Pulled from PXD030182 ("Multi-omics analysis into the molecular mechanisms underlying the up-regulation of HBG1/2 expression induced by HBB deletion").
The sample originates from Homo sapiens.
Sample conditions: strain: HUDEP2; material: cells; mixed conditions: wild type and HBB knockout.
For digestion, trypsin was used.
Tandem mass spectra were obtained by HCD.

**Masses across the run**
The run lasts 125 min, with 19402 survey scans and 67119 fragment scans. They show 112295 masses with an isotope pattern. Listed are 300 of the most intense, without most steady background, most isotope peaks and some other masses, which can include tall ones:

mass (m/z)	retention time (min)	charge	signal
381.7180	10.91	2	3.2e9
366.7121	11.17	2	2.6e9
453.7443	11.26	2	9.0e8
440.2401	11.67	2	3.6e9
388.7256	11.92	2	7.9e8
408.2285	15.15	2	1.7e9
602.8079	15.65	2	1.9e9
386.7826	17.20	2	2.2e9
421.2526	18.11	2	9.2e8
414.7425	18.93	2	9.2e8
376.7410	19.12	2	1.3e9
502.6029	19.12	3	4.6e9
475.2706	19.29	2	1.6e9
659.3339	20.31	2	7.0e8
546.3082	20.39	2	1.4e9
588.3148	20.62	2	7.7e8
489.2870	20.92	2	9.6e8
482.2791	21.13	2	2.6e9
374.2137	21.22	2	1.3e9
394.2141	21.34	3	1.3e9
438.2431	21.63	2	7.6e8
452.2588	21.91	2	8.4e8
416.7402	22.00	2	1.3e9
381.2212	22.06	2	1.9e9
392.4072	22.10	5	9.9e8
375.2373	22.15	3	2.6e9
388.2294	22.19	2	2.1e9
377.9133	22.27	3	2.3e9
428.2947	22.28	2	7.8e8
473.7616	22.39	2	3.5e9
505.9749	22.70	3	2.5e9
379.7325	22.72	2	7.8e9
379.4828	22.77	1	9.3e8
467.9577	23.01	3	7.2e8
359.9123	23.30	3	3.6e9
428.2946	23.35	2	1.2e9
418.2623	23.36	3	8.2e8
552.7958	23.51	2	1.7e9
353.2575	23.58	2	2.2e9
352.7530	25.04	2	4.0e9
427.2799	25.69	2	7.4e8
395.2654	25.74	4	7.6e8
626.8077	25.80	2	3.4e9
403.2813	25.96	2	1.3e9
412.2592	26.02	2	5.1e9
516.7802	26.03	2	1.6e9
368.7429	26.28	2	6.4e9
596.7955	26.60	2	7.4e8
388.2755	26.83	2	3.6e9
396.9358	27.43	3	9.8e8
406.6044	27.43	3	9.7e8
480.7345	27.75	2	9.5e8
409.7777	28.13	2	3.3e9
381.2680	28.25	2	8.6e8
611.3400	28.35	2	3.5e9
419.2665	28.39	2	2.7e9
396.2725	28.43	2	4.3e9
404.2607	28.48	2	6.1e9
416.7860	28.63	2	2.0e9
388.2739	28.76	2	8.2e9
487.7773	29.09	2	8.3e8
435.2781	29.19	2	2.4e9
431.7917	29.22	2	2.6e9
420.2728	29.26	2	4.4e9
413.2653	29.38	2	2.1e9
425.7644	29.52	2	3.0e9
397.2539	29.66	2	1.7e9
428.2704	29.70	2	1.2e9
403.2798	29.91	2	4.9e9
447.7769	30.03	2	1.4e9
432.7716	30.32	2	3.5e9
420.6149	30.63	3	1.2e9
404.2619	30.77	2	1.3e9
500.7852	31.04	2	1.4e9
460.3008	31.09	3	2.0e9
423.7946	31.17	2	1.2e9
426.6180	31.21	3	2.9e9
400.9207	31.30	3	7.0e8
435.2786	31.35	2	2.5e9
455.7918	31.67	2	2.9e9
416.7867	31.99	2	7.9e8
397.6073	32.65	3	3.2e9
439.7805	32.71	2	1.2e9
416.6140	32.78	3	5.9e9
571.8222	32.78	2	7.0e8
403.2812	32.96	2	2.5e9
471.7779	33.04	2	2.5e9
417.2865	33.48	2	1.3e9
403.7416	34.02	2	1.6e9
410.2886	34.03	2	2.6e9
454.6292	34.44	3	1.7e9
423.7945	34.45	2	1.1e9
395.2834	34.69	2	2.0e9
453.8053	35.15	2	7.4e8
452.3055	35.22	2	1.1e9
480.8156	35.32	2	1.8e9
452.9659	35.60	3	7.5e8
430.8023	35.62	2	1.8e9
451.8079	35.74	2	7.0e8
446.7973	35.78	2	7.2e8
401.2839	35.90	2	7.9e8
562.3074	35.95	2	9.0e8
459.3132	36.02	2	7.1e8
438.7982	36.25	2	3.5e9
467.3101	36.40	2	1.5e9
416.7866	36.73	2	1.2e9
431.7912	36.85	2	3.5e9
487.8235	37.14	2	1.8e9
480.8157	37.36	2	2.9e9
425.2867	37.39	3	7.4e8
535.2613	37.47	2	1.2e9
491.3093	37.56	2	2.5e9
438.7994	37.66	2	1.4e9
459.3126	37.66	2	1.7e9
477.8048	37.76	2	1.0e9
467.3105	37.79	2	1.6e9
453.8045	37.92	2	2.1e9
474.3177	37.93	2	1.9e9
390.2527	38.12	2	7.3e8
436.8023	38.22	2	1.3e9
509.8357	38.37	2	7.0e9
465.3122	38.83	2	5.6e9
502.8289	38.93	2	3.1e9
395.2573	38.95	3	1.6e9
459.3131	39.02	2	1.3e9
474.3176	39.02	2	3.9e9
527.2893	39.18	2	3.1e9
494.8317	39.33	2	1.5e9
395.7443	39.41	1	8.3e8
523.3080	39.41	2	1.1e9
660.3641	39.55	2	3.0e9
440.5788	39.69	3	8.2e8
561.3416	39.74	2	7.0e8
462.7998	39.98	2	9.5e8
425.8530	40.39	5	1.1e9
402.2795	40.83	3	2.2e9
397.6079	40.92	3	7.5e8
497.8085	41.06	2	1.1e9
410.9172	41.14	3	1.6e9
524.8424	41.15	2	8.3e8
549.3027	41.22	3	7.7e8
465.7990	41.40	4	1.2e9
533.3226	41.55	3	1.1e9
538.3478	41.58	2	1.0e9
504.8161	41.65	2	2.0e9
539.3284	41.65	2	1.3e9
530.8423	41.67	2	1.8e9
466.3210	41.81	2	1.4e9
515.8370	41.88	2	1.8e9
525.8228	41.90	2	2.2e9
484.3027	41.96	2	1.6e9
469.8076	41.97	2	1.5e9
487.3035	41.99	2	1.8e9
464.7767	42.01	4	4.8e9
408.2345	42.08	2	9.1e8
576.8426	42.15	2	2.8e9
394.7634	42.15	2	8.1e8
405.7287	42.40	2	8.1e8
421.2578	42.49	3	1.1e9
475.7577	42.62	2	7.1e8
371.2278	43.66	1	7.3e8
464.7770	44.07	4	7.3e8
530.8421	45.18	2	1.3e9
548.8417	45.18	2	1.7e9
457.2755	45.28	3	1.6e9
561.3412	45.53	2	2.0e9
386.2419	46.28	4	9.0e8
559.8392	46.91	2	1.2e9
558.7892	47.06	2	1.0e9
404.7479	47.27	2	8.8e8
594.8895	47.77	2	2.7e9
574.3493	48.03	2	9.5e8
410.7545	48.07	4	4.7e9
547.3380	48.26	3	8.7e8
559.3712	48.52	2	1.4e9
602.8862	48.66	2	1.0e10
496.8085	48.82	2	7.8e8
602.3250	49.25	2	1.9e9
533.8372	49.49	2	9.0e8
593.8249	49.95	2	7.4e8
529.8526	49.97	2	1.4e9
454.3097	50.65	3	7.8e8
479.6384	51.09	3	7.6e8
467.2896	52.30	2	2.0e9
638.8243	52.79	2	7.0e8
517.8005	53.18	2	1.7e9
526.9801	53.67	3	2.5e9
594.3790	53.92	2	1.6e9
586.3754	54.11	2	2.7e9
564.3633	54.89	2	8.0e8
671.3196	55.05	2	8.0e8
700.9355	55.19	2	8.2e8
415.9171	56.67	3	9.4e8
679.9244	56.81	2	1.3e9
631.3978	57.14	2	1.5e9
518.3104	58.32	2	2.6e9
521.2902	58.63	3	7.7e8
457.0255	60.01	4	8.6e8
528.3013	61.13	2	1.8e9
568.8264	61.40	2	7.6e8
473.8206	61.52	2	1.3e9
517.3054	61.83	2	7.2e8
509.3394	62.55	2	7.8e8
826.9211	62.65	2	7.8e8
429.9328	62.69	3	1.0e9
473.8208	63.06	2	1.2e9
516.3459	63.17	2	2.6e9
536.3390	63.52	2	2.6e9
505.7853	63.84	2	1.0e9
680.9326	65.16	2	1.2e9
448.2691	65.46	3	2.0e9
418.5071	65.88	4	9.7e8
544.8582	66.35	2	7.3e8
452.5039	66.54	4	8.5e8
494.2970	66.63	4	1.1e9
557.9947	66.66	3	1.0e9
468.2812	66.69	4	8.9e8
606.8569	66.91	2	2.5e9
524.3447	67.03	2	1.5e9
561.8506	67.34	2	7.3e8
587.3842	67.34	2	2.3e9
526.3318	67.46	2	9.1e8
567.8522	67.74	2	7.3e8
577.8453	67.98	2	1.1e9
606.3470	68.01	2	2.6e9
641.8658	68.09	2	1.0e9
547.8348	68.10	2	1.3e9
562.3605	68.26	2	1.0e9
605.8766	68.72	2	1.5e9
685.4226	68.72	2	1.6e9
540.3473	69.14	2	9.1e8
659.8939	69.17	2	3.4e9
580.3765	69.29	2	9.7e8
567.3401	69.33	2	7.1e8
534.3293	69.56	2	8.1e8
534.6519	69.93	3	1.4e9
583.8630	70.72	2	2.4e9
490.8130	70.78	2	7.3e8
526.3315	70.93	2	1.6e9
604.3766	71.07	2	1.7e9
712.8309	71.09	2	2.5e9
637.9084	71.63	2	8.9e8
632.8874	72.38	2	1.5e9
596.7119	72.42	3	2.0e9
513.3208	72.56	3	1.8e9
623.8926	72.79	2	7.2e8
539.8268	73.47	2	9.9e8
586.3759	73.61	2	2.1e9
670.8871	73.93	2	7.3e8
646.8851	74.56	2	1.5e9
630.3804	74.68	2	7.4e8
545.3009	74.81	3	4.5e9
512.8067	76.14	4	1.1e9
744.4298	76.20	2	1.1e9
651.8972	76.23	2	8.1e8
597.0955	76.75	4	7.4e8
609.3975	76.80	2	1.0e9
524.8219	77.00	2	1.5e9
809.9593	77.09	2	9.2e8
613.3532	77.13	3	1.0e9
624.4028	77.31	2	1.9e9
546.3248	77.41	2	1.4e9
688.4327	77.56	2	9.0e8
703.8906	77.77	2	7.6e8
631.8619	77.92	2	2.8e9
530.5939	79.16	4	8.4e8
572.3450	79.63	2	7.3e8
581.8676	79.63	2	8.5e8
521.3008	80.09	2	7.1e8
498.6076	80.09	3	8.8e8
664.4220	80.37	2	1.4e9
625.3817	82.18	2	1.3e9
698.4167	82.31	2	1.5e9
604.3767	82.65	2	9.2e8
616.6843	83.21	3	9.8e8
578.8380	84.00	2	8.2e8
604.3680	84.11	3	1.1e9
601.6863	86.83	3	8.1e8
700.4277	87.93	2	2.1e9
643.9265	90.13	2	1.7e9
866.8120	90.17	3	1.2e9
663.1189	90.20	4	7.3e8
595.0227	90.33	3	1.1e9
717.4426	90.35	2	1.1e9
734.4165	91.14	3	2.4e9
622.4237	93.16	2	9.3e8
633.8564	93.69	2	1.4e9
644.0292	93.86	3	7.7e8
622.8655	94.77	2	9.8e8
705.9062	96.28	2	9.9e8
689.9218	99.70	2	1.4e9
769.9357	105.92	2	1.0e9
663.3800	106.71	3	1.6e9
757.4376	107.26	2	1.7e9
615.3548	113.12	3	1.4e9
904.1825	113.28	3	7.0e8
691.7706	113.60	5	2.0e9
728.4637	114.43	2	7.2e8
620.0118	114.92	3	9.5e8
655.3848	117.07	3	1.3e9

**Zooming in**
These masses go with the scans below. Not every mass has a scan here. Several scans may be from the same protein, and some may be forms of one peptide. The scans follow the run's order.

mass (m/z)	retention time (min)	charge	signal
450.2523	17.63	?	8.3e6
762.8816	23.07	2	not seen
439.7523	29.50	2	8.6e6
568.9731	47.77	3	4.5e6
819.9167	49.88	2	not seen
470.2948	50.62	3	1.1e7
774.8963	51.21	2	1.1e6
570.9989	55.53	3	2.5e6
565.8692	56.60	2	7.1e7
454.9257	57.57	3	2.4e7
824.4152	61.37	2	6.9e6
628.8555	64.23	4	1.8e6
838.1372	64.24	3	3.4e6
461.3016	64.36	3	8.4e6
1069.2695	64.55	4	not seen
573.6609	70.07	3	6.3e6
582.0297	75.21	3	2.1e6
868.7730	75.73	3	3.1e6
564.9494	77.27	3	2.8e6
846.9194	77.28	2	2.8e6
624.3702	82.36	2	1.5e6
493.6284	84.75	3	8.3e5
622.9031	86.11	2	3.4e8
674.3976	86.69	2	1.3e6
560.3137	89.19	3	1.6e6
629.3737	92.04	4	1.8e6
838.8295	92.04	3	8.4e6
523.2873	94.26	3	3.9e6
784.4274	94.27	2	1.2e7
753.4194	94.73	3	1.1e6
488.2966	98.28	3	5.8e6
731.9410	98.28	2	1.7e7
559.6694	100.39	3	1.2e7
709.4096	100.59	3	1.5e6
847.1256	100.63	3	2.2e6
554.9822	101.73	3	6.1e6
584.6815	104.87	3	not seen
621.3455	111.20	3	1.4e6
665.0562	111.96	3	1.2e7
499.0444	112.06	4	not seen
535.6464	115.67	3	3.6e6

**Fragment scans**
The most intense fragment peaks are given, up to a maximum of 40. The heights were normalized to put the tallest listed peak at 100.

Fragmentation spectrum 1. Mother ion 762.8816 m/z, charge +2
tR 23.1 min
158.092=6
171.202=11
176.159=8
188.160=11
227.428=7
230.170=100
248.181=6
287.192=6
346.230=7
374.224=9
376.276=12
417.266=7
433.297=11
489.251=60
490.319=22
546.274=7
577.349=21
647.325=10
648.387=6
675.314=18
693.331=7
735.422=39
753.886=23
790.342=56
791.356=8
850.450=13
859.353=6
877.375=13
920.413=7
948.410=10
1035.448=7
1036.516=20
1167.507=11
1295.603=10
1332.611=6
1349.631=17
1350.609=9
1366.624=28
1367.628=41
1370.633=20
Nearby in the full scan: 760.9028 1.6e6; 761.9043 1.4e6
Fragment ions:
  230.170 cleaved tag
  287.192 b1
  346.230 a2
  374.224 b2
  376.276 y1
  433.297 y2
  489.251 b3
  490.319 y3
  546.274 b4
  577.349 y4
  647.325 a5
  648.387 y5
  675.314 b5
  735.422 y6
  790.342 b6
  850.450 y7
  877.375 b7
  920.413 a8
  948.410 b8
  1035.448 b9
  1036.516 y9
First choice: [+229.1629]-GSDGEDSASGGK[+229.1629] [0.99]
From: Separin (ESPL1, Q14674)

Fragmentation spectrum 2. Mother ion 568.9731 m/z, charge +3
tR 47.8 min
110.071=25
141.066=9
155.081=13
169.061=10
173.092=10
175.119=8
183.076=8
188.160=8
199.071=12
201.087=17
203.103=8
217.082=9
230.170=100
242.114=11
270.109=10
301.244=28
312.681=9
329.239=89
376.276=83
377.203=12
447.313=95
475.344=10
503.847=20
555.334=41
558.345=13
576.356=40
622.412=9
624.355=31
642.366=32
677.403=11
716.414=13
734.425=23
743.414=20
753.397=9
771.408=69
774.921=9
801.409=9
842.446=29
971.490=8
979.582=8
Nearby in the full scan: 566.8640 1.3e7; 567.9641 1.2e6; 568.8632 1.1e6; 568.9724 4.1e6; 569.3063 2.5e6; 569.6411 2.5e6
Fragment ions:
  173.092 internal-EA-28
  183.076 internal-EA-18
  199.071 internal-ES-18
  201.087 internal-EA
  217.082 internal-ES
  230.170 cleaved tag
  301.244 a1
  329.239 b1
  376.276 y1
  447.313 y2
  555.334 b3
  558.345 y3-18
  576.356 y3
  624.355 b4-18
  642.366 b4
  677.403 y4
  716.414 y5-18
  734.425 y5
  743.414 a5
  753.397 b5-18
  771.408 b5
  842.446 b6
  971.490 b7
First choice: [+229.1629]-VPESEAEGTEAK[+229.1629] [0.99]
From: EH domain-binding protein 1-like protein 1 (EHBP1L1, Q8N3D4)

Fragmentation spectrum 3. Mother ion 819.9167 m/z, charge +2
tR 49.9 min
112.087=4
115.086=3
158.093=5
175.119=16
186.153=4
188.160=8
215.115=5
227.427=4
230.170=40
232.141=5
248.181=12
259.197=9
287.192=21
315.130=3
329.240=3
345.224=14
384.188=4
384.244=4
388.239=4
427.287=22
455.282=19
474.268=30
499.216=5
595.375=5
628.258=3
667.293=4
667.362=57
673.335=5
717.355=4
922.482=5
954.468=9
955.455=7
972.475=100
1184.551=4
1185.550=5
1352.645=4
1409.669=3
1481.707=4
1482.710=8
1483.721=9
Fragment ions:
  112.087 Imm-R-17
  158.093 y1-17
  175.119 y1
  215.115 y2-17
  230.170 cleaved tag
  232.141 y2
  259.197 a1
  287.192 b1
  315.130 internal-AQD
  345.224 y3
  384.188 internal-PSAQ
  384.244 b2
  427.287 a3
  455.282 b3
  474.268 y4
  499.216 internal-PSAQD
  628.258 internal-PSAQDE
  667.362 b5
  717.355 y6
  922.482 b8
  954.468 y9-18
  955.455 y9-17
  972.475 y9
  1184.551 y11
  1185.550 y11 iso1
  1352.645 y13
First choice: [+229.1629]-GPAPDPSAQDELGR [0.99]
From: Phosphatidylinositol-3,5-bisphosphate 3-phosphatase MTMR4 (MTMR4, Q9NYA4)

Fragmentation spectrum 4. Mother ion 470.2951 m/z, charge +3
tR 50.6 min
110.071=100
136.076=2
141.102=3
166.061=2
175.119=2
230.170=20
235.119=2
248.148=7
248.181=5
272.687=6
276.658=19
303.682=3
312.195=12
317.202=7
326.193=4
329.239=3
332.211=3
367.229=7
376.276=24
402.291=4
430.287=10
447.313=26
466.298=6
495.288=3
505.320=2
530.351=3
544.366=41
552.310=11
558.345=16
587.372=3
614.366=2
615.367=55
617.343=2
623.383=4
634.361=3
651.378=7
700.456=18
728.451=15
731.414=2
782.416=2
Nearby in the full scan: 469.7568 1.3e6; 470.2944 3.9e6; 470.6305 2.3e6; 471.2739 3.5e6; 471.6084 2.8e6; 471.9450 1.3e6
Fragment ions:
  110.071 Imm-H
  230.170 cleaved tag
  235.119 internal-HP
  272.687 y3^2+
  317.202 b1
  376.276 y1
  402.291 a2
  430.287 b2
  447.313 y2
  530.351 a3
  544.366 y3
  558.345 b3
  587.372 a4
  615.367 b4
  700.456 a5
  728.451 b5
First choice: [+229.1629]-SIQGIHPAK[+229.1629] [0.99]
From: RNA-binding protein 33 (RBM33, Q96EV2)

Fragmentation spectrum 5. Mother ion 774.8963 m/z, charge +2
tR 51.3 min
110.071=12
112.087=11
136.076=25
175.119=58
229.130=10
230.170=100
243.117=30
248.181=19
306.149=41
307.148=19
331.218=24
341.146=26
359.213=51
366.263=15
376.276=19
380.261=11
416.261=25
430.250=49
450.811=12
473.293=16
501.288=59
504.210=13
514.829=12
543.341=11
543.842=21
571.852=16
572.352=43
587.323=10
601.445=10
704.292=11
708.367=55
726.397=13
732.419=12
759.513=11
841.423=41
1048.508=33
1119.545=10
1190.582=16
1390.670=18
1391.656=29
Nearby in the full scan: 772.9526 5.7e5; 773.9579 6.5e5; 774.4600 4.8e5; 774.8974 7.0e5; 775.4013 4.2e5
Fragment ions:
  112.087 Imm-R-17
  136.076 Imm-Y
  175.119 y1
  229.130 y2-17
  230.170 cleaved tag
  331.218 a1
  341.146 internal-PQD
  359.213 b1
  416.261 y4
  430.250 b2
  473.293 a3
  501.288 b3
  504.210 internal-PQDY
  704.292 internal-PQDYEA
  708.367 y6
  726.397 b5
  841.423 b6
  1048.508 y9
  1119.545 y10
  1190.582 y11
First choice: [+229.1629]-EAAPQDYEAVAR [0.99]
From: Separin (ESPL1, Q14674)

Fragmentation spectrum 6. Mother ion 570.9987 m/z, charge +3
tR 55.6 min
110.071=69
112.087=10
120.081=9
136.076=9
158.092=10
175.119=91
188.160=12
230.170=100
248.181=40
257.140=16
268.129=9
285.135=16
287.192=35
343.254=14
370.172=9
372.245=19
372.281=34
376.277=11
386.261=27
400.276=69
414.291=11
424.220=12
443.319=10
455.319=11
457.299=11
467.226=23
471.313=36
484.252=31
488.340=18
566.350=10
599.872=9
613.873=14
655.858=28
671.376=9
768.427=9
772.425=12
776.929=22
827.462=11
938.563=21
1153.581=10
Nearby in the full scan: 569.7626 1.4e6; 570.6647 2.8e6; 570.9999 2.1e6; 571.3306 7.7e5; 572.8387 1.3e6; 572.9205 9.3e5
Fragment ions:
  112.087 Imm-R-17
  158.092 y1-17
  175.119 y1
  230.170 cleaved tag
  287.192 b1
  370.172 y3-17
  372.281 a2
  400.276 b2
  455.319 internal-PK[+229.1629]
  467.226 y4-17
  484.252 y4
  613.873 b7^2+
  655.858 y9^2+
  671.376 b4
  772.425 b5
  827.462 internal-PC[+71.0371]TPK[+229.1629]
  938.563 y6
First choice: [+229.1629]-GLPC[+71.0371]TPK[+229.1629]PPDR via the M+1 peak [0.85]
From: Separin (ESPL1, Q14674)

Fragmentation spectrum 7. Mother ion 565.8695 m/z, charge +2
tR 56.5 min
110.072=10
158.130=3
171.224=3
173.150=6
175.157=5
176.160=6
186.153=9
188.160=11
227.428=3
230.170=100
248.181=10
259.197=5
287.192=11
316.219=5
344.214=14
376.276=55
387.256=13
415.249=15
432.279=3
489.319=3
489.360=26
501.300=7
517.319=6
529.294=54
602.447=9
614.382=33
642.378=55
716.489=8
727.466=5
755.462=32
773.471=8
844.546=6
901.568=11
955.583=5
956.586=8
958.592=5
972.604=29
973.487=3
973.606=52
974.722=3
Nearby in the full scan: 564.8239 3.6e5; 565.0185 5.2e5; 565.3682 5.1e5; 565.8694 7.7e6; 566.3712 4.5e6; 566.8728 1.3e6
Fragment ions:
  230.170 cleaved tag
  259.197 a1
  287.192 b1
  316.219 a2
  344.214 b2
  376.276 y1
  387.256 a3
  415.249 b3
  489.360 y2
  501.300 a4
  529.294 b4
  602.447 y3
  614.382 a5
  642.378 b5
  716.489 y4
  727.466 a6
  755.462 b6
  844.546 y6
First choice: [+229.1629]-GGANLIK[+229.1629] [0.99]
From: Ubiquitin carboxyl-terminal hydrolase 9X (USP9X, Q93008) (or a close relative)

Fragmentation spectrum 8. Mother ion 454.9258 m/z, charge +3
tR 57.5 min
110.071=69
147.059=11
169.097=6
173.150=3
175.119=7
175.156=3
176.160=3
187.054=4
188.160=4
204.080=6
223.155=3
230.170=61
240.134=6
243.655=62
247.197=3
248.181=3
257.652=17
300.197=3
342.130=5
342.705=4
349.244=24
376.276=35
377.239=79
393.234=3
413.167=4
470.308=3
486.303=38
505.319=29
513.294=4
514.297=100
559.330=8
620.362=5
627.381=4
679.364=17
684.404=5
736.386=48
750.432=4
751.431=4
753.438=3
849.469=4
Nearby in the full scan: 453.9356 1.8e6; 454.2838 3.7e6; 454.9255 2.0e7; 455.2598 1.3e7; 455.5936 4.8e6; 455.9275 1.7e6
Fragment ions:
  110.071 Imm-H
  230.170 cleaved tag
  257.652 b2^2+
  342.705 b4^2+
  349.244 a1
  376.276 y1
  377.239 b1
  486.303 a2
  505.319 y2
  514.297 b2
  627.381 b3
  679.364 y3
  684.404 b4
  736.386 y4
  849.469 y5
First choice: [+229.1629]-FHIGC[+71.0371]EK[+229.1629] [0.90]
From: Ubiquitin carboxyl-terminal hydrolase 9X (USP9X, Q93008)

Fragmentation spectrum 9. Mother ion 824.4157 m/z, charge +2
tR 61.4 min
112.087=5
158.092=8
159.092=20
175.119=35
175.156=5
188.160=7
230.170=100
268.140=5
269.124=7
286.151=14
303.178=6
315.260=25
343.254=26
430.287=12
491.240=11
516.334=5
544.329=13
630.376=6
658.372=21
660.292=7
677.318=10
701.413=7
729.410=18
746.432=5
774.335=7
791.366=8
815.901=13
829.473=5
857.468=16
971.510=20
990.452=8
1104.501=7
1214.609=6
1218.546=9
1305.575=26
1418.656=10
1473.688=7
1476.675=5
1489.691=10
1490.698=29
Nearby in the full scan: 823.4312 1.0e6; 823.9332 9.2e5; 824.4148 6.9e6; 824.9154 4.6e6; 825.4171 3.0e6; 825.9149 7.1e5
Fragment ions:
  112.087 Imm-R-17
  158.092 y1-17
  159.092 Imm-W
  175.119 y1
  230.170 cleaved tag
  286.151 y2-17
  303.178 y2
  315.260 a1
  343.254 b1
  430.287 b2
  491.240 y4
  516.334 a3
  544.329 b3
  630.376 a4
  658.372 b4
  660.292 y5-17
  677.318 y5
  701.413 a5
  729.410 b5
  774.335 y6-17
  791.366 y6
  815.901 precursor-17^2+
  829.473 a6
  857.468 b6
  971.510 b7
  990.452 y8
  1104.501 y9
  1214.609 b9
  1218.546 y10
  1305.575 y11
First choice: [+229.1629]-LSNNAQNWGMQR [0.99]
From: Bifunctional 3'-phosphoadenosine 5'-phosphosulfate synthase 1 (PAPSS1, O43252)

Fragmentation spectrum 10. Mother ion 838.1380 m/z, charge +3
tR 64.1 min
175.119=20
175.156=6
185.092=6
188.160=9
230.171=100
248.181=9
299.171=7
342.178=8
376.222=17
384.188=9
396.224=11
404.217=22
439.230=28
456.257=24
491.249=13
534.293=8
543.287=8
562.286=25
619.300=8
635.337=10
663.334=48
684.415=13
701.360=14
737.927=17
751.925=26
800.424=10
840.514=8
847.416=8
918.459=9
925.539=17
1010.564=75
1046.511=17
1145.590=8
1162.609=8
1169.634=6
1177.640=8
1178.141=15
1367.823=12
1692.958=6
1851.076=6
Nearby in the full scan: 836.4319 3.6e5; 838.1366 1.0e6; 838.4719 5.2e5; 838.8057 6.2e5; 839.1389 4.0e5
Fragment ions:
  175.119 y1
  185.092 internal-PS
  230.171 cleaved tag
  299.171 internal-AQV
  342.178 y3-17
  376.222 a1
  384.188 internal-PSAQ
  404.217 b1
  439.230 y4-17
  456.257 y4
  491.249 b2
  534.293 a3
  543.287 y5
  562.286 b3
  635.337 a4
  663.334 b4
  684.415 y11^2+
  701.360 y7
  751.925 b10^2+
  800.424 y8
  840.514 internal-PSAQVK[+229.1629]
  847.416 b6
  918.459 b7
  925.539 y16^2+
  1010.564 y10
  1046.511 b8
  1145.590 b9
  1367.823 y11
First choice: [+229.1629]-C[+71.0371]SATPSAQVK[+229.1629]PIVSASPPSR [0.90]
From: RNA-binding protein 33 (RBM33, Q96EV2)

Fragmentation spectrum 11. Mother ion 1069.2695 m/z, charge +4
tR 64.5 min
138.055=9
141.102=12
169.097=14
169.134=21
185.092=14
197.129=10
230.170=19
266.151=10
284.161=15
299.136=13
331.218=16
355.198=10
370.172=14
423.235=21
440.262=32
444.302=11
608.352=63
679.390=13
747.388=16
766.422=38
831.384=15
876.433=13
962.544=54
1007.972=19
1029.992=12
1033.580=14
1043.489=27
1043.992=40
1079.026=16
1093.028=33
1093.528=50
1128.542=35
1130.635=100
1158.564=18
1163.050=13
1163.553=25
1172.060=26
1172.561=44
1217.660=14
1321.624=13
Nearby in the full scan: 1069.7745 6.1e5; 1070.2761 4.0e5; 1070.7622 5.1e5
Fragment ions:
  141.102 internal-PA-28
  169.097 internal-PA
  169.134 internal-PV-28
  185.092 internal-SP
  197.129 internal-PV
  230.170 cleaved tag
  266.151 internal-PAP
  284.161 internal-PVS
  299.136 internal-PSN
  331.218 b1
  355.198 internal-VASP
  370.172 internal-PSNA
  423.235 y4-17
  440.262 y4
  444.302 b2
  608.352 y6
  679.390 y7
  747.388 b4
  766.422 y8
  831.384 b12^2+
  876.433 b5
  962.544 y10
  1007.972 b15^2+
  1033.580 y11
  1043.489 b16^2+
  1043.992 b16^2+ iso1
  1093.028 b17^2+
  1093.528 b17^2+ iso1
  1128.542 b18^2+
  1130.635 y12
  1163.050 b19-18^2+
  1163.553 b19-17^2+
  1172.060 b19^2+
  1172.561 b19^2+ iso1
  1217.660 y13
First choice: [+229.1629]-TLC[+71.0371]EEEEEGQGRPQQAVASPSNAEDTSPAPVSAPAPPAR [0.90]
From: EH domain-binding protein 1-like protein 1 (EHBP1L1, Q8N3D4)

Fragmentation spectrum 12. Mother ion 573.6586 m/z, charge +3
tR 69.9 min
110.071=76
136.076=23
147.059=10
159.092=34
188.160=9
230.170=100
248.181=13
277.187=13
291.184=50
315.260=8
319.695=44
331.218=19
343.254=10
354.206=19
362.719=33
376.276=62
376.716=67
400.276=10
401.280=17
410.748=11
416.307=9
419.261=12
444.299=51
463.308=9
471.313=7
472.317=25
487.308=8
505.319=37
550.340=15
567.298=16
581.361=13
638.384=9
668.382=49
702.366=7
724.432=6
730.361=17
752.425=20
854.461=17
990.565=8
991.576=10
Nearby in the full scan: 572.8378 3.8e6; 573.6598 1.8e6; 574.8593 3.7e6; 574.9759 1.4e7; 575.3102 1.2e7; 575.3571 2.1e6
Fragment ions:
  110.071 Imm-H
  136.076 Imm-Y
  159.092 Imm-W
  230.170 cleaved tag
  291.184 b3^2+
  319.695 b4^2+
  331.218 b1
  376.276 y1
  376.716 b5^2+
  416.307 a2
  444.299 b2
  487.308 y2-18
  505.319 y2
  581.361 b3
  638.384 b4
  668.382 y3
  724.432 a5
  752.425 b5
  854.461 y4
First choice: [+229.1629]-TLHGNIWYEK[+229.1629] [0.99]
From: Intermembrane lipid transfer protein VPS13A (VPS13A, Q96RL7)

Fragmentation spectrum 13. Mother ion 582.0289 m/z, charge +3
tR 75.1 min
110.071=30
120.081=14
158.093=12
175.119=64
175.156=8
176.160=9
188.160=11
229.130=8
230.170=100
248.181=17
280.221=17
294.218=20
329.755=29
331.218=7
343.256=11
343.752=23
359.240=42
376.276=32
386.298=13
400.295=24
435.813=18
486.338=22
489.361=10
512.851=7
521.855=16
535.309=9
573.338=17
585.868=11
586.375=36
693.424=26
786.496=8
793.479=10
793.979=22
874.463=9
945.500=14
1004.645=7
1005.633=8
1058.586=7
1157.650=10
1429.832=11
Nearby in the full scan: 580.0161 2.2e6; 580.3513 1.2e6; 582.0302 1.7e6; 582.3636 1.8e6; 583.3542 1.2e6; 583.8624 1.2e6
Fragment ions:
  158.093 y1-17
  175.119 y1
  229.130 y2-17
  230.170 cleaved tag
  294.218 b1^2+
  343.752 b2^2+
  359.240 y3
  400.295 b3^2+
  435.813 b4^2+
  486.338 b5^2+
  512.851 b6-18^2+
  521.855 b6^2+
  573.338 y5
  586.375 b7^2+
  693.424 b9^2+
  874.463 y8
  945.500 y9
  1058.586 y10
  1157.650 y11
First choice: [+229.1629]-K[+229.1629]VLATAEVDLAR [0.99]
From: EH domain-binding protein 1-like protein 1 (EHBP1L1, Q8N3D4)

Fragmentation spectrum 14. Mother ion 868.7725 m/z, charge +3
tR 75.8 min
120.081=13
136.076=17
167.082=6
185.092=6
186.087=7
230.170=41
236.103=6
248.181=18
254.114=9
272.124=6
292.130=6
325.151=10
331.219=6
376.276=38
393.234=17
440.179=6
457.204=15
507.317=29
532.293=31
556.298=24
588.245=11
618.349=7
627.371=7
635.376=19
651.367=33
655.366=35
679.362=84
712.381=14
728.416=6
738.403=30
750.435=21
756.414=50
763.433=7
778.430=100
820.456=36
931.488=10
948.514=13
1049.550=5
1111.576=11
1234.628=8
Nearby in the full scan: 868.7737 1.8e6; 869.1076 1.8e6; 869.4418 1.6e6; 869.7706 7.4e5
Fragment ions:
  120.081 Imm-F
  136.076 Imm-Y
  167.082 internal-PS-18
  185.092 internal-PS
  186.087 internal-AN
  230.170 cleaved tag
  254.114 internal-PSS-18
  272.124 internal-PSS
  292.130 internal-QY
  331.219 b1
  376.276 y1
  457.204 internal-PSSAN
  507.317 y2
  532.293 b3
  556.298 y7^2+
  588.245 internal-PSSANM
  618.349 y3-17
  635.376 y3
  651.367 a4
  679.362 b4
  750.435 a5
  763.433 y4
  778.430 b5
  820.456 y5
  931.488 y6-17
  948.514 y6
  1049.550 b8
  1111.576 y7
  1234.628 b10
First choice: [+229.1629]-TSNFVPSSANMQYQGQQMK[+229.1629] [0.99]
From: RNA-binding protein 33 (RBM33, Q96EV2)

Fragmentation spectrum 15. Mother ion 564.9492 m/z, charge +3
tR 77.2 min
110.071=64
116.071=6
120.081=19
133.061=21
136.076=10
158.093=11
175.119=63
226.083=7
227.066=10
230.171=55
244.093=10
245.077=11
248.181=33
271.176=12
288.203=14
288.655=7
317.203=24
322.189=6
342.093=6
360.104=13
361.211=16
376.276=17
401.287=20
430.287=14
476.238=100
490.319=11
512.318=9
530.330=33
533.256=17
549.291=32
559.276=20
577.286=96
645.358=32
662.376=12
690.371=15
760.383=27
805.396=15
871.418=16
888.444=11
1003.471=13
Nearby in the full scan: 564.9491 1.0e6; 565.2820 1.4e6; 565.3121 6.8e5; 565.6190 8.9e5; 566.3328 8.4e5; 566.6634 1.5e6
Fragment ions:
  158.093 y1-17
  175.119 y1
  227.066 internal-DE-18
  230.171 cleaved tag
  244.093 internal-DQ
  245.077 internal-DE
  271.176 y2-17
  288.203 y2
  342.093 internal-DDE-18
  360.104 internal-DDE
  361.211 b1
  401.287 y3
  476.238 b2
  512.318 y4-18
  530.330 y4
  549.291 a3
  559.276 precursor-17^3+
  577.286 b3
  645.358 y5
  662.376 a4
  690.371 b4
  760.383 y6
  805.396 b5
  871.418 y7-17
  888.444 y7
  1003.471 y8
First choice: [+229.1629]-MDTIDQDDELIR [0.99]
From: Ubiquitin carboxyl-terminal hydrolase 9X (USP9X, Q93008)

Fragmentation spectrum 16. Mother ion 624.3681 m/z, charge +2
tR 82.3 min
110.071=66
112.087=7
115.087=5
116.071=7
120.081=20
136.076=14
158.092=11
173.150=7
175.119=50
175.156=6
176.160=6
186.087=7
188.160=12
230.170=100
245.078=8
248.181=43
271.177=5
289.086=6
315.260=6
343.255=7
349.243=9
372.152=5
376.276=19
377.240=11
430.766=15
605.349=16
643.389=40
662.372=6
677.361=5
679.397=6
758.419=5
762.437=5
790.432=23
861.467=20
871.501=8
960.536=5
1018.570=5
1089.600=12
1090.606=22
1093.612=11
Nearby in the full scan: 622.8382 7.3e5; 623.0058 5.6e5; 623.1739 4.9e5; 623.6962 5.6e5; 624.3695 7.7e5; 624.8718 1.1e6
Fragment ions:
  112.087 Imm-R-17
  120.081 Imm-F
  158.092 y1-17
  175.119 y1
  230.170 cleaved tag
  271.177 y2-17
  349.243 a1
  372.152 internal-DGQA
  377.240 b1
  605.349 b3
  643.389 y6
  662.372 b4
  758.419 y7
  762.437 a5
  790.432 b5
  861.467 b6
  871.501 y8
  960.536 b7
First choice: [+229.1629]-FLDGQAVLR [0.99]
From: Separin (ESPL1, Q14674)

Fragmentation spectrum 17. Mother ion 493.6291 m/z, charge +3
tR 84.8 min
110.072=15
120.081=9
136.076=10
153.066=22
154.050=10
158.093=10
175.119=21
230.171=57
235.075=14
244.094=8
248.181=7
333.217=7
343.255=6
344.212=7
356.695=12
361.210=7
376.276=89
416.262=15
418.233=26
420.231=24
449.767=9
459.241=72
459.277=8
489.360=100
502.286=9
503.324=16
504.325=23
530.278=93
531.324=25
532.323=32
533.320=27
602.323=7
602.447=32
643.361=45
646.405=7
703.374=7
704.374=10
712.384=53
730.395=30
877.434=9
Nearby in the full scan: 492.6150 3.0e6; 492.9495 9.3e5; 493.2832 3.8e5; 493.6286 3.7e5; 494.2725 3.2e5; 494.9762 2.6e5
Fragment ions:
  230.171 cleaved tag
  235.075 internal-SM[+15.9949]
  344.212 b1
  376.276 y1
  459.241 b2
  489.360 y2
  502.286 a3
  530.278 b3
  602.447 y3
  643.361 b4
  712.384 b5-18
  730.395 b5
  877.434 b6
First choice: [+229.1629]-NDALSM[+15.9949]IIK[+229.1629] [0.99]
From: Ubiquitin carboxyl-terminal hydrolase 9X (USP9X, Q93008) (or a close relative)

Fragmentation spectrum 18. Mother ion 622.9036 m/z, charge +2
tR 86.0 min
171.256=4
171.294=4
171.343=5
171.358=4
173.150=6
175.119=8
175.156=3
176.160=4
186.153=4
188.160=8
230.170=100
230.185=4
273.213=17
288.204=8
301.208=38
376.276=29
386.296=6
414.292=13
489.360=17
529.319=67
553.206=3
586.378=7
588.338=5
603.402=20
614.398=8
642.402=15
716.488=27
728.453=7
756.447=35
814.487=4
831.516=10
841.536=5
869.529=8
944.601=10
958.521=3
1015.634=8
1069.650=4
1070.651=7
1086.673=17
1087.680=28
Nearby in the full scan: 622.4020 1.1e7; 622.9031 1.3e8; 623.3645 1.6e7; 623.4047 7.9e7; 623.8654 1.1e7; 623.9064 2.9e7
Fragment ions:
  230.170 cleaved tag
  273.213 a1
  301.208 b1
  376.276 y1
  386.296 a2
  414.292 b2
  489.360 y2
  529.319 b3
  586.378 y3-17
  603.402 y3
  642.402 b4
  716.488 y4
  728.453 a5
  756.447 b5
  814.487 y5-17
  831.516 y5
  841.536 a6
  869.529 b6
  944.601 y6
First choice: [+229.1629]-ALDINIK[+229.1629] [0.65] / [+229.1629]-ALDLNLK[+229.1629] [0.30]
These differ only by I and L, which have the same mass.
From: Intermembrane lipid transfer protein VPS13A (VPS13A, Q96RL7) (or a close relative)

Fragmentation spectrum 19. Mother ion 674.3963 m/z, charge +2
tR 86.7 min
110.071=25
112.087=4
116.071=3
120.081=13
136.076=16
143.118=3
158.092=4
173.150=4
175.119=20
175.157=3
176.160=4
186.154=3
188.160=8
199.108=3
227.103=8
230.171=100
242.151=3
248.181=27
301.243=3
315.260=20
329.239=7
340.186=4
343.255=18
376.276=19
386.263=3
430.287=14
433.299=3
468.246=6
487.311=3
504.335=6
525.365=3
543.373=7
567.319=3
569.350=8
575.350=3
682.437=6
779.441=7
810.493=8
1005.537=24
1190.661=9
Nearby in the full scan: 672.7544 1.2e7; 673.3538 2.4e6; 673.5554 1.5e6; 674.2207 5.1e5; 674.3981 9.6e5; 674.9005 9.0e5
Fragment ions:
  112.087 Imm-R-17
  136.076 Imm-Y
  158.092 y1-17
  175.119 y1
  230.171 cleaved tag
  315.260 a1
  340.186 internal-PEL
  343.255 b1
  468.246 internal-PELQ
  569.350 b3
  682.437 b4
  779.441 y6
  810.493 b5
  1005.537 y8
First choice: [+229.1629]-LPELQVYTR [0.99]
From: Surfeit locus protein 2 (SURF2, Q15527)

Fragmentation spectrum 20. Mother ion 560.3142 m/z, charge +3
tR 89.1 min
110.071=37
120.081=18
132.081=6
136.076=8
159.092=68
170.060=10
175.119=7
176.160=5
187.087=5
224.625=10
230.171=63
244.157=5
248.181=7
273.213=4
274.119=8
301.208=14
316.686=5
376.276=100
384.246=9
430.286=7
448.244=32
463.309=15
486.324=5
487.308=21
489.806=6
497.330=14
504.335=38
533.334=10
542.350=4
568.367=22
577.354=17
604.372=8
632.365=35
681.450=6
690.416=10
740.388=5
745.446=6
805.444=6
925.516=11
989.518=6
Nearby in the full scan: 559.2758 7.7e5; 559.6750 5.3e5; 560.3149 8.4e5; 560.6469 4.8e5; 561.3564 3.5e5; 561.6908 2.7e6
Fragment ions:
  159.092 Imm-W
  230.171 cleaved tag
  244.157 y2-17^2+
  273.213 a1
  301.208 b1
  376.276 y1
  384.246 b2-64
  448.244 b2
  486.324 y2-18
  487.308 y2-17
  497.330 b3-64
  504.335 y2
  533.334 a3
  568.367 b4-64
  604.372 a4
  632.365 b4
  681.450 b5-64
  690.416 y3
  745.446 b5
  805.444 y4
  925.516 b7-64
  989.518 b7
First choice: [+229.1629]-AM[+15.9949]LAIEDWQK[+229.1629] [0.99]
From: EH domain-binding protein 1-like protein 1 (EHBP1L1, Q8N3D4) (or a close relative)

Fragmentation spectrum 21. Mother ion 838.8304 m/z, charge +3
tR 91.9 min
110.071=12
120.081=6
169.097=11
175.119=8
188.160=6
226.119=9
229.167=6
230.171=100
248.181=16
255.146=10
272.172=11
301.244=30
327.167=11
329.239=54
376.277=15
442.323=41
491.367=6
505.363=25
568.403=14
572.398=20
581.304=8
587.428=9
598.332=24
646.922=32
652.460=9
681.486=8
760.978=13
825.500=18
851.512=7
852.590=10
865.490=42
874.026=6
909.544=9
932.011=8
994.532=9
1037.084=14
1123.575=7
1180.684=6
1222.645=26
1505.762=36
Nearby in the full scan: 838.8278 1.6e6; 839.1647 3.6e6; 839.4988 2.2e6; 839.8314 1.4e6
Fragment ions:
  169.097 internal-PA
  175.119 y1
  226.119 internal-PQ
  230.171 cleaved tag
  255.146 y2-17
  272.172 y2
  301.244 a1
  327.167 internal-PQT
  329.239 b1
  442.323 b2
  505.363 b5^2+
  568.403 internal-PIK[+229.1629]
  581.304 y5-17
  598.332 y5
  646.922 b8^2+
  652.460 b4
  681.486 internal-LPIK[+229.1629]
  760.978 b10^2+
  825.500 b11^2+
  865.490 y8
  874.026 b12^2+
  909.544 b13^2+
  932.011 y15^2+
  994.532 y9
  1037.084 y17^2+
  1123.575 y10
  1222.645 y11
  1505.762 y14
First choice: [+229.1629]-VLPIK[+229.1629]PADVEEPAVPQTPR [0.99]
From: RNA-binding protein 33 (RBM33, Q96EV2)

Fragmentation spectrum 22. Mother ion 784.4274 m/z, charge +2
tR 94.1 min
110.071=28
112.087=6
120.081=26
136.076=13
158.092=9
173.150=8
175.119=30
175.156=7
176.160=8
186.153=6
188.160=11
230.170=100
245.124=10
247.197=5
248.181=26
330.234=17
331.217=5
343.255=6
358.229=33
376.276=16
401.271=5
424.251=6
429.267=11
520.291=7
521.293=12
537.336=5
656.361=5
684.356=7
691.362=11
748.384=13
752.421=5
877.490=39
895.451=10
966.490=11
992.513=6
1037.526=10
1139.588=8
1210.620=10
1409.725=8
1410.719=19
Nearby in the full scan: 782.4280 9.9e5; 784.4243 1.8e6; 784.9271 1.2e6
Fragment ions:
  112.087 Imm-R-17
  120.081 Imm-F
  158.092 y1-17
  175.119 y1
  230.170 cleaved tag
  245.124 y2-17
  330.234 a1
  358.229 b1
  401.271 a2
  429.267 b2
  691.362 b4
  748.384 b5
  877.490 y9
  895.451 b6
  966.490 b7
  992.513 y10
  1037.526 b8
  1139.588 y11
  1210.620 y12
First choice: [+229.1629]-QAFDGFAALGVSR [0.99]
From: EH domain-binding protein 1-like protein 1 (EHBP1L1, Q8N3D4)

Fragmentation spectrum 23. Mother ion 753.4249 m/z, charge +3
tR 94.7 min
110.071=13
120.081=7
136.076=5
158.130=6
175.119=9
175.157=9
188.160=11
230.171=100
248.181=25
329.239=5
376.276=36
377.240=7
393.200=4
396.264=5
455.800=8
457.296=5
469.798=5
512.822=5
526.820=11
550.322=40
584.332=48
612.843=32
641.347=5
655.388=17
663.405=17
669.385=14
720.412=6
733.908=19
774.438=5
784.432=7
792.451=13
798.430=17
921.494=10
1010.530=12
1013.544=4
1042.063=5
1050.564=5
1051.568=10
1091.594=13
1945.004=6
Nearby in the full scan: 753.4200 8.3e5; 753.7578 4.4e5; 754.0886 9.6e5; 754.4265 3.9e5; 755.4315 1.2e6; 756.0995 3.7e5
Fragment ions:
  120.081 Imm-F
  230.171 cleaved tag
  376.276 y1
  377.240 b1
  396.264 b3^2+
  469.798 b4^2+
  526.820 b5^2+
  550.322 y2
  584.332 b6^2+
  612.843 b7^2+
  663.405 y3
  669.385 b8^2+
  733.908 b9^2+
  774.438 y4-18
  792.451 y4
  798.430 b10^2+
  921.494 y5
  1091.594 y7
First choice: [+229.1629]-FK[+229.1629]GFNDGLEELC[+71.0371]K[+229.1629] [0.90]
From: Exocyst complex component 7 (EXOC7, Q9UPT5)

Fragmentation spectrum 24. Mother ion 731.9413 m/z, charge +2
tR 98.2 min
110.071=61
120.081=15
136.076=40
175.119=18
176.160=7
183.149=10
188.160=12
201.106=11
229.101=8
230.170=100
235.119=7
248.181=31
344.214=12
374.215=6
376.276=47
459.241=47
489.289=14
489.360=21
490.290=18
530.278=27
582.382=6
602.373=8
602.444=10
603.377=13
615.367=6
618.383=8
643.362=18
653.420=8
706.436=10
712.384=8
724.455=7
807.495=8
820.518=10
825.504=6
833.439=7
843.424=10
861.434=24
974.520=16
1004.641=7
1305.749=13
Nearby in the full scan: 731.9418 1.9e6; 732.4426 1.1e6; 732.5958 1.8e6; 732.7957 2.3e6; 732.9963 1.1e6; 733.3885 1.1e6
Against scan 17, the neutral mass is about 16.00 Da lighter. Shared peaks include that scan's b1, b2, b3, b4, y1, y2 and y3. Shifted by that mass: that scan's b6 to 861.434.
Fragment ions:
  230.170 cleaved tag
  344.214 b1
  376.276 y1
  459.241 b2
  489.360 y2
  530.278 b3
  602.444 y3
  615.367 a4
  643.362 b4
  712.384 b5-18
  820.518 y5
  833.439 a6
  843.424 b6-18
  861.434 b6
  974.520 b7
  1004.641 y7
First choice: [+229.1629]-NDALSMIIK[+229.1629] [0.99]
From: Ubiquitin carboxyl-terminal hydrolase 9X (USP9X, Q93008) (or a close relative)

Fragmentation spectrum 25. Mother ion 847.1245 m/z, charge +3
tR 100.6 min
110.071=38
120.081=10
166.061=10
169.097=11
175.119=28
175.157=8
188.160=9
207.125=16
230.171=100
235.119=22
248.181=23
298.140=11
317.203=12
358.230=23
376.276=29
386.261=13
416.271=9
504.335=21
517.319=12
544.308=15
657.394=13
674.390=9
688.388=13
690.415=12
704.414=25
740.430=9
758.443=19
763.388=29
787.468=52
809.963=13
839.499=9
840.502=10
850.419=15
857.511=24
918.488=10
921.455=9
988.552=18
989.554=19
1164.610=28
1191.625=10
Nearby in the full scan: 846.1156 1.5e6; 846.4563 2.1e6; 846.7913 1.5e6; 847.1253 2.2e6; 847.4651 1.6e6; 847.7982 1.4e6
Fragment ions:
  120.081 Imm-F
  175.119 y1
  230.171 cleaved tag
  317.203 b1
  416.271 b2
  517.319 b3
  688.388 b9^2+
  704.414 y6
  763.388 b5
  809.963 y12^2+
  850.419 b6
  918.488 b13^2+
  921.455 b7
  1164.610 y10
First choice: [+229.1629]-SVTMDSAPK[+229.1629]PFTDVSIVMR [0.99]
From: Intermembrane lipid transfer protein VPS13A (VPS13A, Q96RL7)

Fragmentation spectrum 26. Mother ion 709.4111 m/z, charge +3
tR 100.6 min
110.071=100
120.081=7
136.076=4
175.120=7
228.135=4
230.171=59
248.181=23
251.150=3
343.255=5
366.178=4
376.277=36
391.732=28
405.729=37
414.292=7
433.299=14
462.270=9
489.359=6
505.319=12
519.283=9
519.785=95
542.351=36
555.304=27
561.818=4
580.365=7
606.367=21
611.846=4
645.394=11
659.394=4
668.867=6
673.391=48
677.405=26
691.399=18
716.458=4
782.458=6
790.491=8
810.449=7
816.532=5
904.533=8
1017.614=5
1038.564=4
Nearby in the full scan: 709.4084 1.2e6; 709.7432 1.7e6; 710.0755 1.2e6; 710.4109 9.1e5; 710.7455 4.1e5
Fragment ions:
  110.071 Imm-H
  228.135 internal-LN
  230.171 cleaved tag
  251.150 internal-HL
  343.255 b1
  366.178 internal-HLD
  376.277 y1
  405.729 b5^2+
  414.292 b2
  462.270 b6^2+
  505.319 y2
  519.785 b7^2+
  542.351 b3
  555.304 b8^2+
  606.367 y3
  611.846 b9^2+
  645.394 a4
  659.394 y4-18
  668.867 b10^2+
  673.391 b4
  677.405 y4
  782.458 a5
  790.491 y5
  810.449 b5
  904.533 y6
  1017.614 y7
  1038.564 b7
First choice: [+229.1629]-LAQMHLDALNLATEK[+229.1629] [0.90]
From: Transmembrane protein 161B (TMEM161B, Q8NDZ6)

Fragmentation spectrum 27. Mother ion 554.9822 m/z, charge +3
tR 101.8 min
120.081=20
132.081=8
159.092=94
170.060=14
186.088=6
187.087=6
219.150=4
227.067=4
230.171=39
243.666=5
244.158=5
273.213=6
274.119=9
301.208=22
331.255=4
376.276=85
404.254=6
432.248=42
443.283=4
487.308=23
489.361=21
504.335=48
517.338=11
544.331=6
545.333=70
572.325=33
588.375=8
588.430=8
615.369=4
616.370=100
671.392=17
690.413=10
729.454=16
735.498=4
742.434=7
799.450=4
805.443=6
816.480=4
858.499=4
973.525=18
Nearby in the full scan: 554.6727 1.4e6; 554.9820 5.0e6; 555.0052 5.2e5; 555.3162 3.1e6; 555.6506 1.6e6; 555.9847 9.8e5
Compared with scan 20, this peptide measures about 16.00 Da lighter. Shared peaks include scan 20's b1, y1, y2, y3 and y4. Moved by the same mass: that scan's b2 to 432.248, b4 to 616.370, b5 to 729.454, b7 to 973.525.
Fragment ions:
  159.092 Imm-W
  230.171 cleaved tag
  244.158 y2-17^2+
  273.213 a1
  301.208 b1
  376.276 y1
  404.254 a2
  432.248 b2
  487.308 y2-17
  504.335 y2
  517.338 a3
  545.333 b3
  588.375 a4
  616.370 b4
  690.413 y3
  729.454 b5
  805.443 y4
  858.499 b6
  973.525 b7
First choice: [+229.1629]-AMLAIEDWQK[+229.1629] [0.99]
From: EH domain-binding protein 1-like protein 1 (EHBP1L1, Q8N3D4) (or a close relative)

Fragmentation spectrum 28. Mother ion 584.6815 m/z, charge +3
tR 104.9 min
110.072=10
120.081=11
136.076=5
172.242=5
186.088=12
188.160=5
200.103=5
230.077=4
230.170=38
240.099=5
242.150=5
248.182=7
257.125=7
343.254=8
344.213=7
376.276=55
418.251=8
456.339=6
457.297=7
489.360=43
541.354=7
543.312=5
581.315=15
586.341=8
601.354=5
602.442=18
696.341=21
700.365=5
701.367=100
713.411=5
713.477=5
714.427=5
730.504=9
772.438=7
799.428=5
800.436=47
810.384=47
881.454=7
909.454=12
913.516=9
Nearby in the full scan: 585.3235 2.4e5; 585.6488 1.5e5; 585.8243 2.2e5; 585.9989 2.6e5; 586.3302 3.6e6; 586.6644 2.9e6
Fragment ions:
  136.076 Imm-Y
  230.077 internal-N[+0.9840]N
  230.170 cleaved tag
  242.150 internal-LQ
  376.276 y1
  418.251 b2
  489.360 y2
  581.315 b3
  602.442 y3
  696.341 b4
  713.477 y4-17
  730.504 y4
  810.384 b5
  881.454 a6
  909.454 b6
First choice: [+229.1629]-STYN[+0.9840]NVLQLIK[+229.1629] [0.98]
From: Intermembrane lipid transfer protein VPS13A (VPS13A, Q96RL7)

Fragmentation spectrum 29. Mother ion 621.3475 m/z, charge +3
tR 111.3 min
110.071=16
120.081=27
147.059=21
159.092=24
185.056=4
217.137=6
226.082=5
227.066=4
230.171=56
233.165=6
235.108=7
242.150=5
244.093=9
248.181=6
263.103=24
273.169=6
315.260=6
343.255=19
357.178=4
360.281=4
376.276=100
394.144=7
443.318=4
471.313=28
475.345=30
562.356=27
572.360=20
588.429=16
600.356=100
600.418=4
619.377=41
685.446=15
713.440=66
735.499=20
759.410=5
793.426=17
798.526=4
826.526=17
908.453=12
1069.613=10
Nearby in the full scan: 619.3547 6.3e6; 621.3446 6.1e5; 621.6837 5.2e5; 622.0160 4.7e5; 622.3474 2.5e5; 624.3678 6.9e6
Fragment ions:
  159.092 Imm-W
  230.171 cleaved tag
  242.150 internal-LQ
  244.093 internal-QD
  273.169 y2-17^2+
  315.260 a1
  343.255 b1
  357.178 internal-LQD
  376.276 y1
  443.318 a2
  471.313 b2
  562.356 y2
  572.360 a3
  600.356 b3
  619.377 y3
  685.446 a4
  713.440 b4
  793.426 y4
  798.526 a5
  826.526 b5
  908.453 y5
  1069.613 b7
First choice: [+229.1629]-LQELLQDC[+71.0371]GWK[+229.1629] [0.90]
From: Separin (ESPL1, Q14674)

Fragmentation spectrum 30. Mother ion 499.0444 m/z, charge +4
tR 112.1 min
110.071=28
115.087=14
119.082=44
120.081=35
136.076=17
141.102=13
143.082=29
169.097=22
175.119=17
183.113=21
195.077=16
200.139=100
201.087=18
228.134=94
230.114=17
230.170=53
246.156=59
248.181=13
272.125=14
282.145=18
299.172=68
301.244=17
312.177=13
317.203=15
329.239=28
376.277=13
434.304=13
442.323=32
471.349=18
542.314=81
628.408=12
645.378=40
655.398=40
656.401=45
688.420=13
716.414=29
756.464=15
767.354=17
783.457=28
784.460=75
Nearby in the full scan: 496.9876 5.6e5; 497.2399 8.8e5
Fragment ions:
  120.081 Imm-F
  230.170 cleaved tag
  376.277 y1
  716.414 b10^2+
First choice: [+229.1629]-RIDALEFLPFEGK[+229.1629] [0.60]
From: tRNA (guanine(10)-N(2))-methyltransferase TRMT11 (TRMT11, Q7Z4G4), if the peptide is right

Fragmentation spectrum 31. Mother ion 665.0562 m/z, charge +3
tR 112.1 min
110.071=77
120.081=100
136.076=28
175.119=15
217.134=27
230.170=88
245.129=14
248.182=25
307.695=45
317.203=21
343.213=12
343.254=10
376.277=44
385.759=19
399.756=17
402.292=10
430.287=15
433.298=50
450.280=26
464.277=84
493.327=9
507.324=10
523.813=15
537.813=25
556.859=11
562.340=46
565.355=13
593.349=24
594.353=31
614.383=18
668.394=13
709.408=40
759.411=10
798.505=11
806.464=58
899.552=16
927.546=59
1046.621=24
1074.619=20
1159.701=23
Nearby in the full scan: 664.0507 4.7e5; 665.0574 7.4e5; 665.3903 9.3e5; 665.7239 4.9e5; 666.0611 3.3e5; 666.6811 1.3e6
Fragment ions:
  120.081 Imm-F
  217.134 internal-PF-28
  230.170 cleaved tag
  245.129 internal-PF
  307.695 b3^2+
  343.213 b4^2+
  376.277 y1
  399.756 b5^2+
  433.298 y2
  464.277 b6^2+
  537.813 b7^2+
  562.340 y3
  594.353 b8^2+
  614.383 b3
  668.394 b4-17
  709.408 y4
  798.505 b5
  806.464 y5
  899.552 a6
  927.546 b6
  1046.621 a7
  1074.619 b7
First choice: [+229.1629]-RIDALEFLPFEGK[+229.1629] [0.99]
From: tRNA (guanine(10)-N(2))-methyltransferase TRMT11 (TRMT11, Q7Z4G4)

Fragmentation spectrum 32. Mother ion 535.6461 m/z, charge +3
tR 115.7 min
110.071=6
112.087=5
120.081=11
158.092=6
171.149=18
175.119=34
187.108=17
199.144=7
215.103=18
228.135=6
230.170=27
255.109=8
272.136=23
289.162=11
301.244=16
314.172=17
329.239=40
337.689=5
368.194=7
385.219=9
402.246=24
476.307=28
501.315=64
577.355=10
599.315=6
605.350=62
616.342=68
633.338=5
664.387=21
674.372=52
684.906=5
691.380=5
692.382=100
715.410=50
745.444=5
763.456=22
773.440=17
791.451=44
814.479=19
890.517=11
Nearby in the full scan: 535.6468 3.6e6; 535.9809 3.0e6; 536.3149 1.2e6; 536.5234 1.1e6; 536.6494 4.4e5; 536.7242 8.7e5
Fragment ions:
  112.087 Imm-R-17
  120.081 Imm-F
  158.092 y1-17
  171.149 internal-VV-28
  175.119 y1
  187.108 internal-SV
  199.144 internal-VV
  215.103 internal-VD
  228.135 internal-LN
  230.170 cleaved tag
  272.136 y2-17
  289.162 y2
  301.244 a1
  314.172 internal-VVD
  329.239 b1
  385.219 y3-17
  402.246 y3
  476.307 b2
  501.315 y4
  577.355 a3
  599.315 y5-17
  605.350 b3
  616.342 y5
  664.387 a4
  674.372 b4-18
  692.382 b4
  715.410 y6
  763.456 a5
  773.440 b5-18
  791.451 b5
  814.479 y7
  890.517 b6
First choice: [+229.1629]-VFESVVVDVLNR [0.99]
From: Intermembrane lipid transfer protein VPS13A (VPS13A, Q96RL7)

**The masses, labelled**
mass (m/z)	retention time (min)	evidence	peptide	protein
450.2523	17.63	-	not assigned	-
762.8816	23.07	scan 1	[+229.1629]-GSDGEDSASGGK[+229.1629]	ESPL1
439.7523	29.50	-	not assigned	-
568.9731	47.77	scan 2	[+229.1629]-VPESEAEGTEAK[+229.1629]	EHBP1L1
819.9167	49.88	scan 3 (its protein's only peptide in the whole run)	[+229.1629]-GPAPDPSAQDELGR	MTMR4 (rests on one peptide)
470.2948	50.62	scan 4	[+229.1629]-SIQGIHPAK[+229.1629]	RBM33
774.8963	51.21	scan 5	[+229.1629]-EAAPQDYEAVAR	ESPL1
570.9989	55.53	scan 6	[+229.1629]-GLPC[+71.0371]TPK[+229.1629]PPDR via the M+1 peak	ESPL1
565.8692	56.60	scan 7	[+229.1629]-GGANLIK[+229.1629]	USP9X (or a close relative)
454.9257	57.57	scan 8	[+229.1629]-FHIGC[+71.0371]EK[+229.1629]	USP9X
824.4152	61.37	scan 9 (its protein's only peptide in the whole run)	[+229.1629]-LSNNAQNWGMQR	PAPSS1 (rests on one peptide)
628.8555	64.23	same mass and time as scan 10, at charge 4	[+229.1629]-C[+71.0371]SATPSAQVK[+229.1629]PIVSASPPSR	RBM33
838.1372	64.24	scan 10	[+229.1629]-C[+71.0371]SATPSAQVK[+229.1629]PIVSASPPSR	RBM33
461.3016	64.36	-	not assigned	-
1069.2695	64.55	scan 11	[+229.1629]-TLC[+71.0371]EEEEEGQGRPQQAVASPSNAEDTSPAPVSAPAPPAR	EHBP1L1
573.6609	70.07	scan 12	[+229.1629]-TLHGNIWYEK[+229.1629]	VPS13A
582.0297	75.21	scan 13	[+229.1629]-K[+229.1629]VLATAEVDLAR	EHBP1L1
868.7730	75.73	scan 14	[+229.1629]-TSNFVPSSANMQYQGQQMK[+229.1629]	RBM33
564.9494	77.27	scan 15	[+229.1629]-MDTIDQDDELIR	USP9X
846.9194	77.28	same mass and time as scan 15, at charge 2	[+229.1629]-MDTIDQDDELIR	USP9X
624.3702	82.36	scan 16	[+229.1629]-FLDGQAVLR	ESPL1
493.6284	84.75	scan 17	[+229.1629]-NDALSM[+15.9949]IIK[+229.1629]	USP9X (or a close relative)
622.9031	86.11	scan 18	[+229.1629]-ALDINIK[+229.1629] (I or L uncertain)	VPS13A (or a close relative)
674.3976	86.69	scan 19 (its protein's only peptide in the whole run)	[+229.1629]-LPELQVYTR	SURF2 (rests on one peptide)
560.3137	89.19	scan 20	[+229.1629]-AM[+15.9949]LAIEDWQK[+229.1629]	EHBP1L1 (or a close relative)
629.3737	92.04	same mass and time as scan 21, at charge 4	[+229.1629]-VLPIK[+229.1629]PADVEEPAVPQTPR	RBM33
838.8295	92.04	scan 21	[+229.1629]-VLPIK[+229.1629]PADVEEPAVPQTPR	RBM33
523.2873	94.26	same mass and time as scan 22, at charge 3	[+229.1629]-QAFDGFAALGVSR	EHBP1L1
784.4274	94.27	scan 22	[+229.1629]-QAFDGFAALGVSR	EHBP1L1
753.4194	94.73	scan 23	[+229.1629]-FK[+229.1629]GFNDGLEELC[+71.0371]K[+229.1629]	EXOC7
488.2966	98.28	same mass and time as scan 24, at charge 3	[+229.1629]-NDALSMIIK[+229.1629]	USP9X (or a close relative)
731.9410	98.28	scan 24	[+229.1629]-NDALSMIIK[+229.1629]	USP9X (or a close relative)
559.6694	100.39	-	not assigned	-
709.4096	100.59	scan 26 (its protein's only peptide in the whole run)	[+229.1629]-LAQMHLDALNLATEK[+229.1629]	TMEM161B (rests on one peptide)
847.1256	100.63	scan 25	[+229.1629]-SVTMDSAPK[+229.1629]PFTDVSIVMR	VPS13A
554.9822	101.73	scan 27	[+229.1629]-AMLAIEDWQK[+229.1629]	EHBP1L1 (or a close relative)
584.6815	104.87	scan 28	[+229.1629]-STYN[+0.9840]NVLQLIK[+229.1629]	VPS13A
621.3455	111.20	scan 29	[+229.1629]-LQELLQDC[+71.0371]GWK[+229.1629]	ESPL1
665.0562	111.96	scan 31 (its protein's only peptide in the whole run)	[+229.1629]-RIDALEFLPFEGK[+229.1629]	TRMT11 (rests on one peptide)
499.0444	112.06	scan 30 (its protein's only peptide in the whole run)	[+229.1629]-RIDALEFLPFEGK[+229.1629] (uncertain)	TRMT11, if the peptide is right (rests on one peptide)
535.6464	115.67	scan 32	[+229.1629]-VFESVVVDVLNR	VPS13A

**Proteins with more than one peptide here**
- Scans 1, 5, 6, 16 and 29: 5 peptides of Separin (ESPL1, Q14674). These scans cover residues 134-145, 1342-1352, 1507-1518, 1822-1832 and 2009-2017 of its 2120 residues.
- Scans 2, 11, 13, 20, 22 and 27: 5 peptides of EH domain-binding protein 1-like protein 1 (EHBP1L1, Q8N3D4). These scans cover residues 111-122, 219-257, 711-722, 1100-1112 and 1447-1456 of its 1523 residues. 1 of the peptides could also come from a close relative.
- Scans 4, 10, 14 and 21: 4 peptides of RNA-binding protein 33 (RBM33, Q96EV2). These scans cover residues 726-745, 890-908, 930-948 and 1053-1061 of its 1170 residues.
- Scans 7, 8, 15, 17 and 24: 4 peptides of Ubiquitin carboxyl-terminal hydrolase 9X (USP9X, Q93008). These scans cover residues 304-312, 1447-1460 and 1956-1967 of its 2554 residues. 2 of the peptides could also come from a close relative.
- Scans 12, 18, 25, 28 and 32: 5 peptides of Intermembrane lipid transfer protein VPS13A (VPS13A, Q96RL7). These scans cover residues 2-13, 978-988, 1208-1214, 1334-1343 and 2673-2691 of its 3174 residues. 1 of the peptides could also come from a close relative.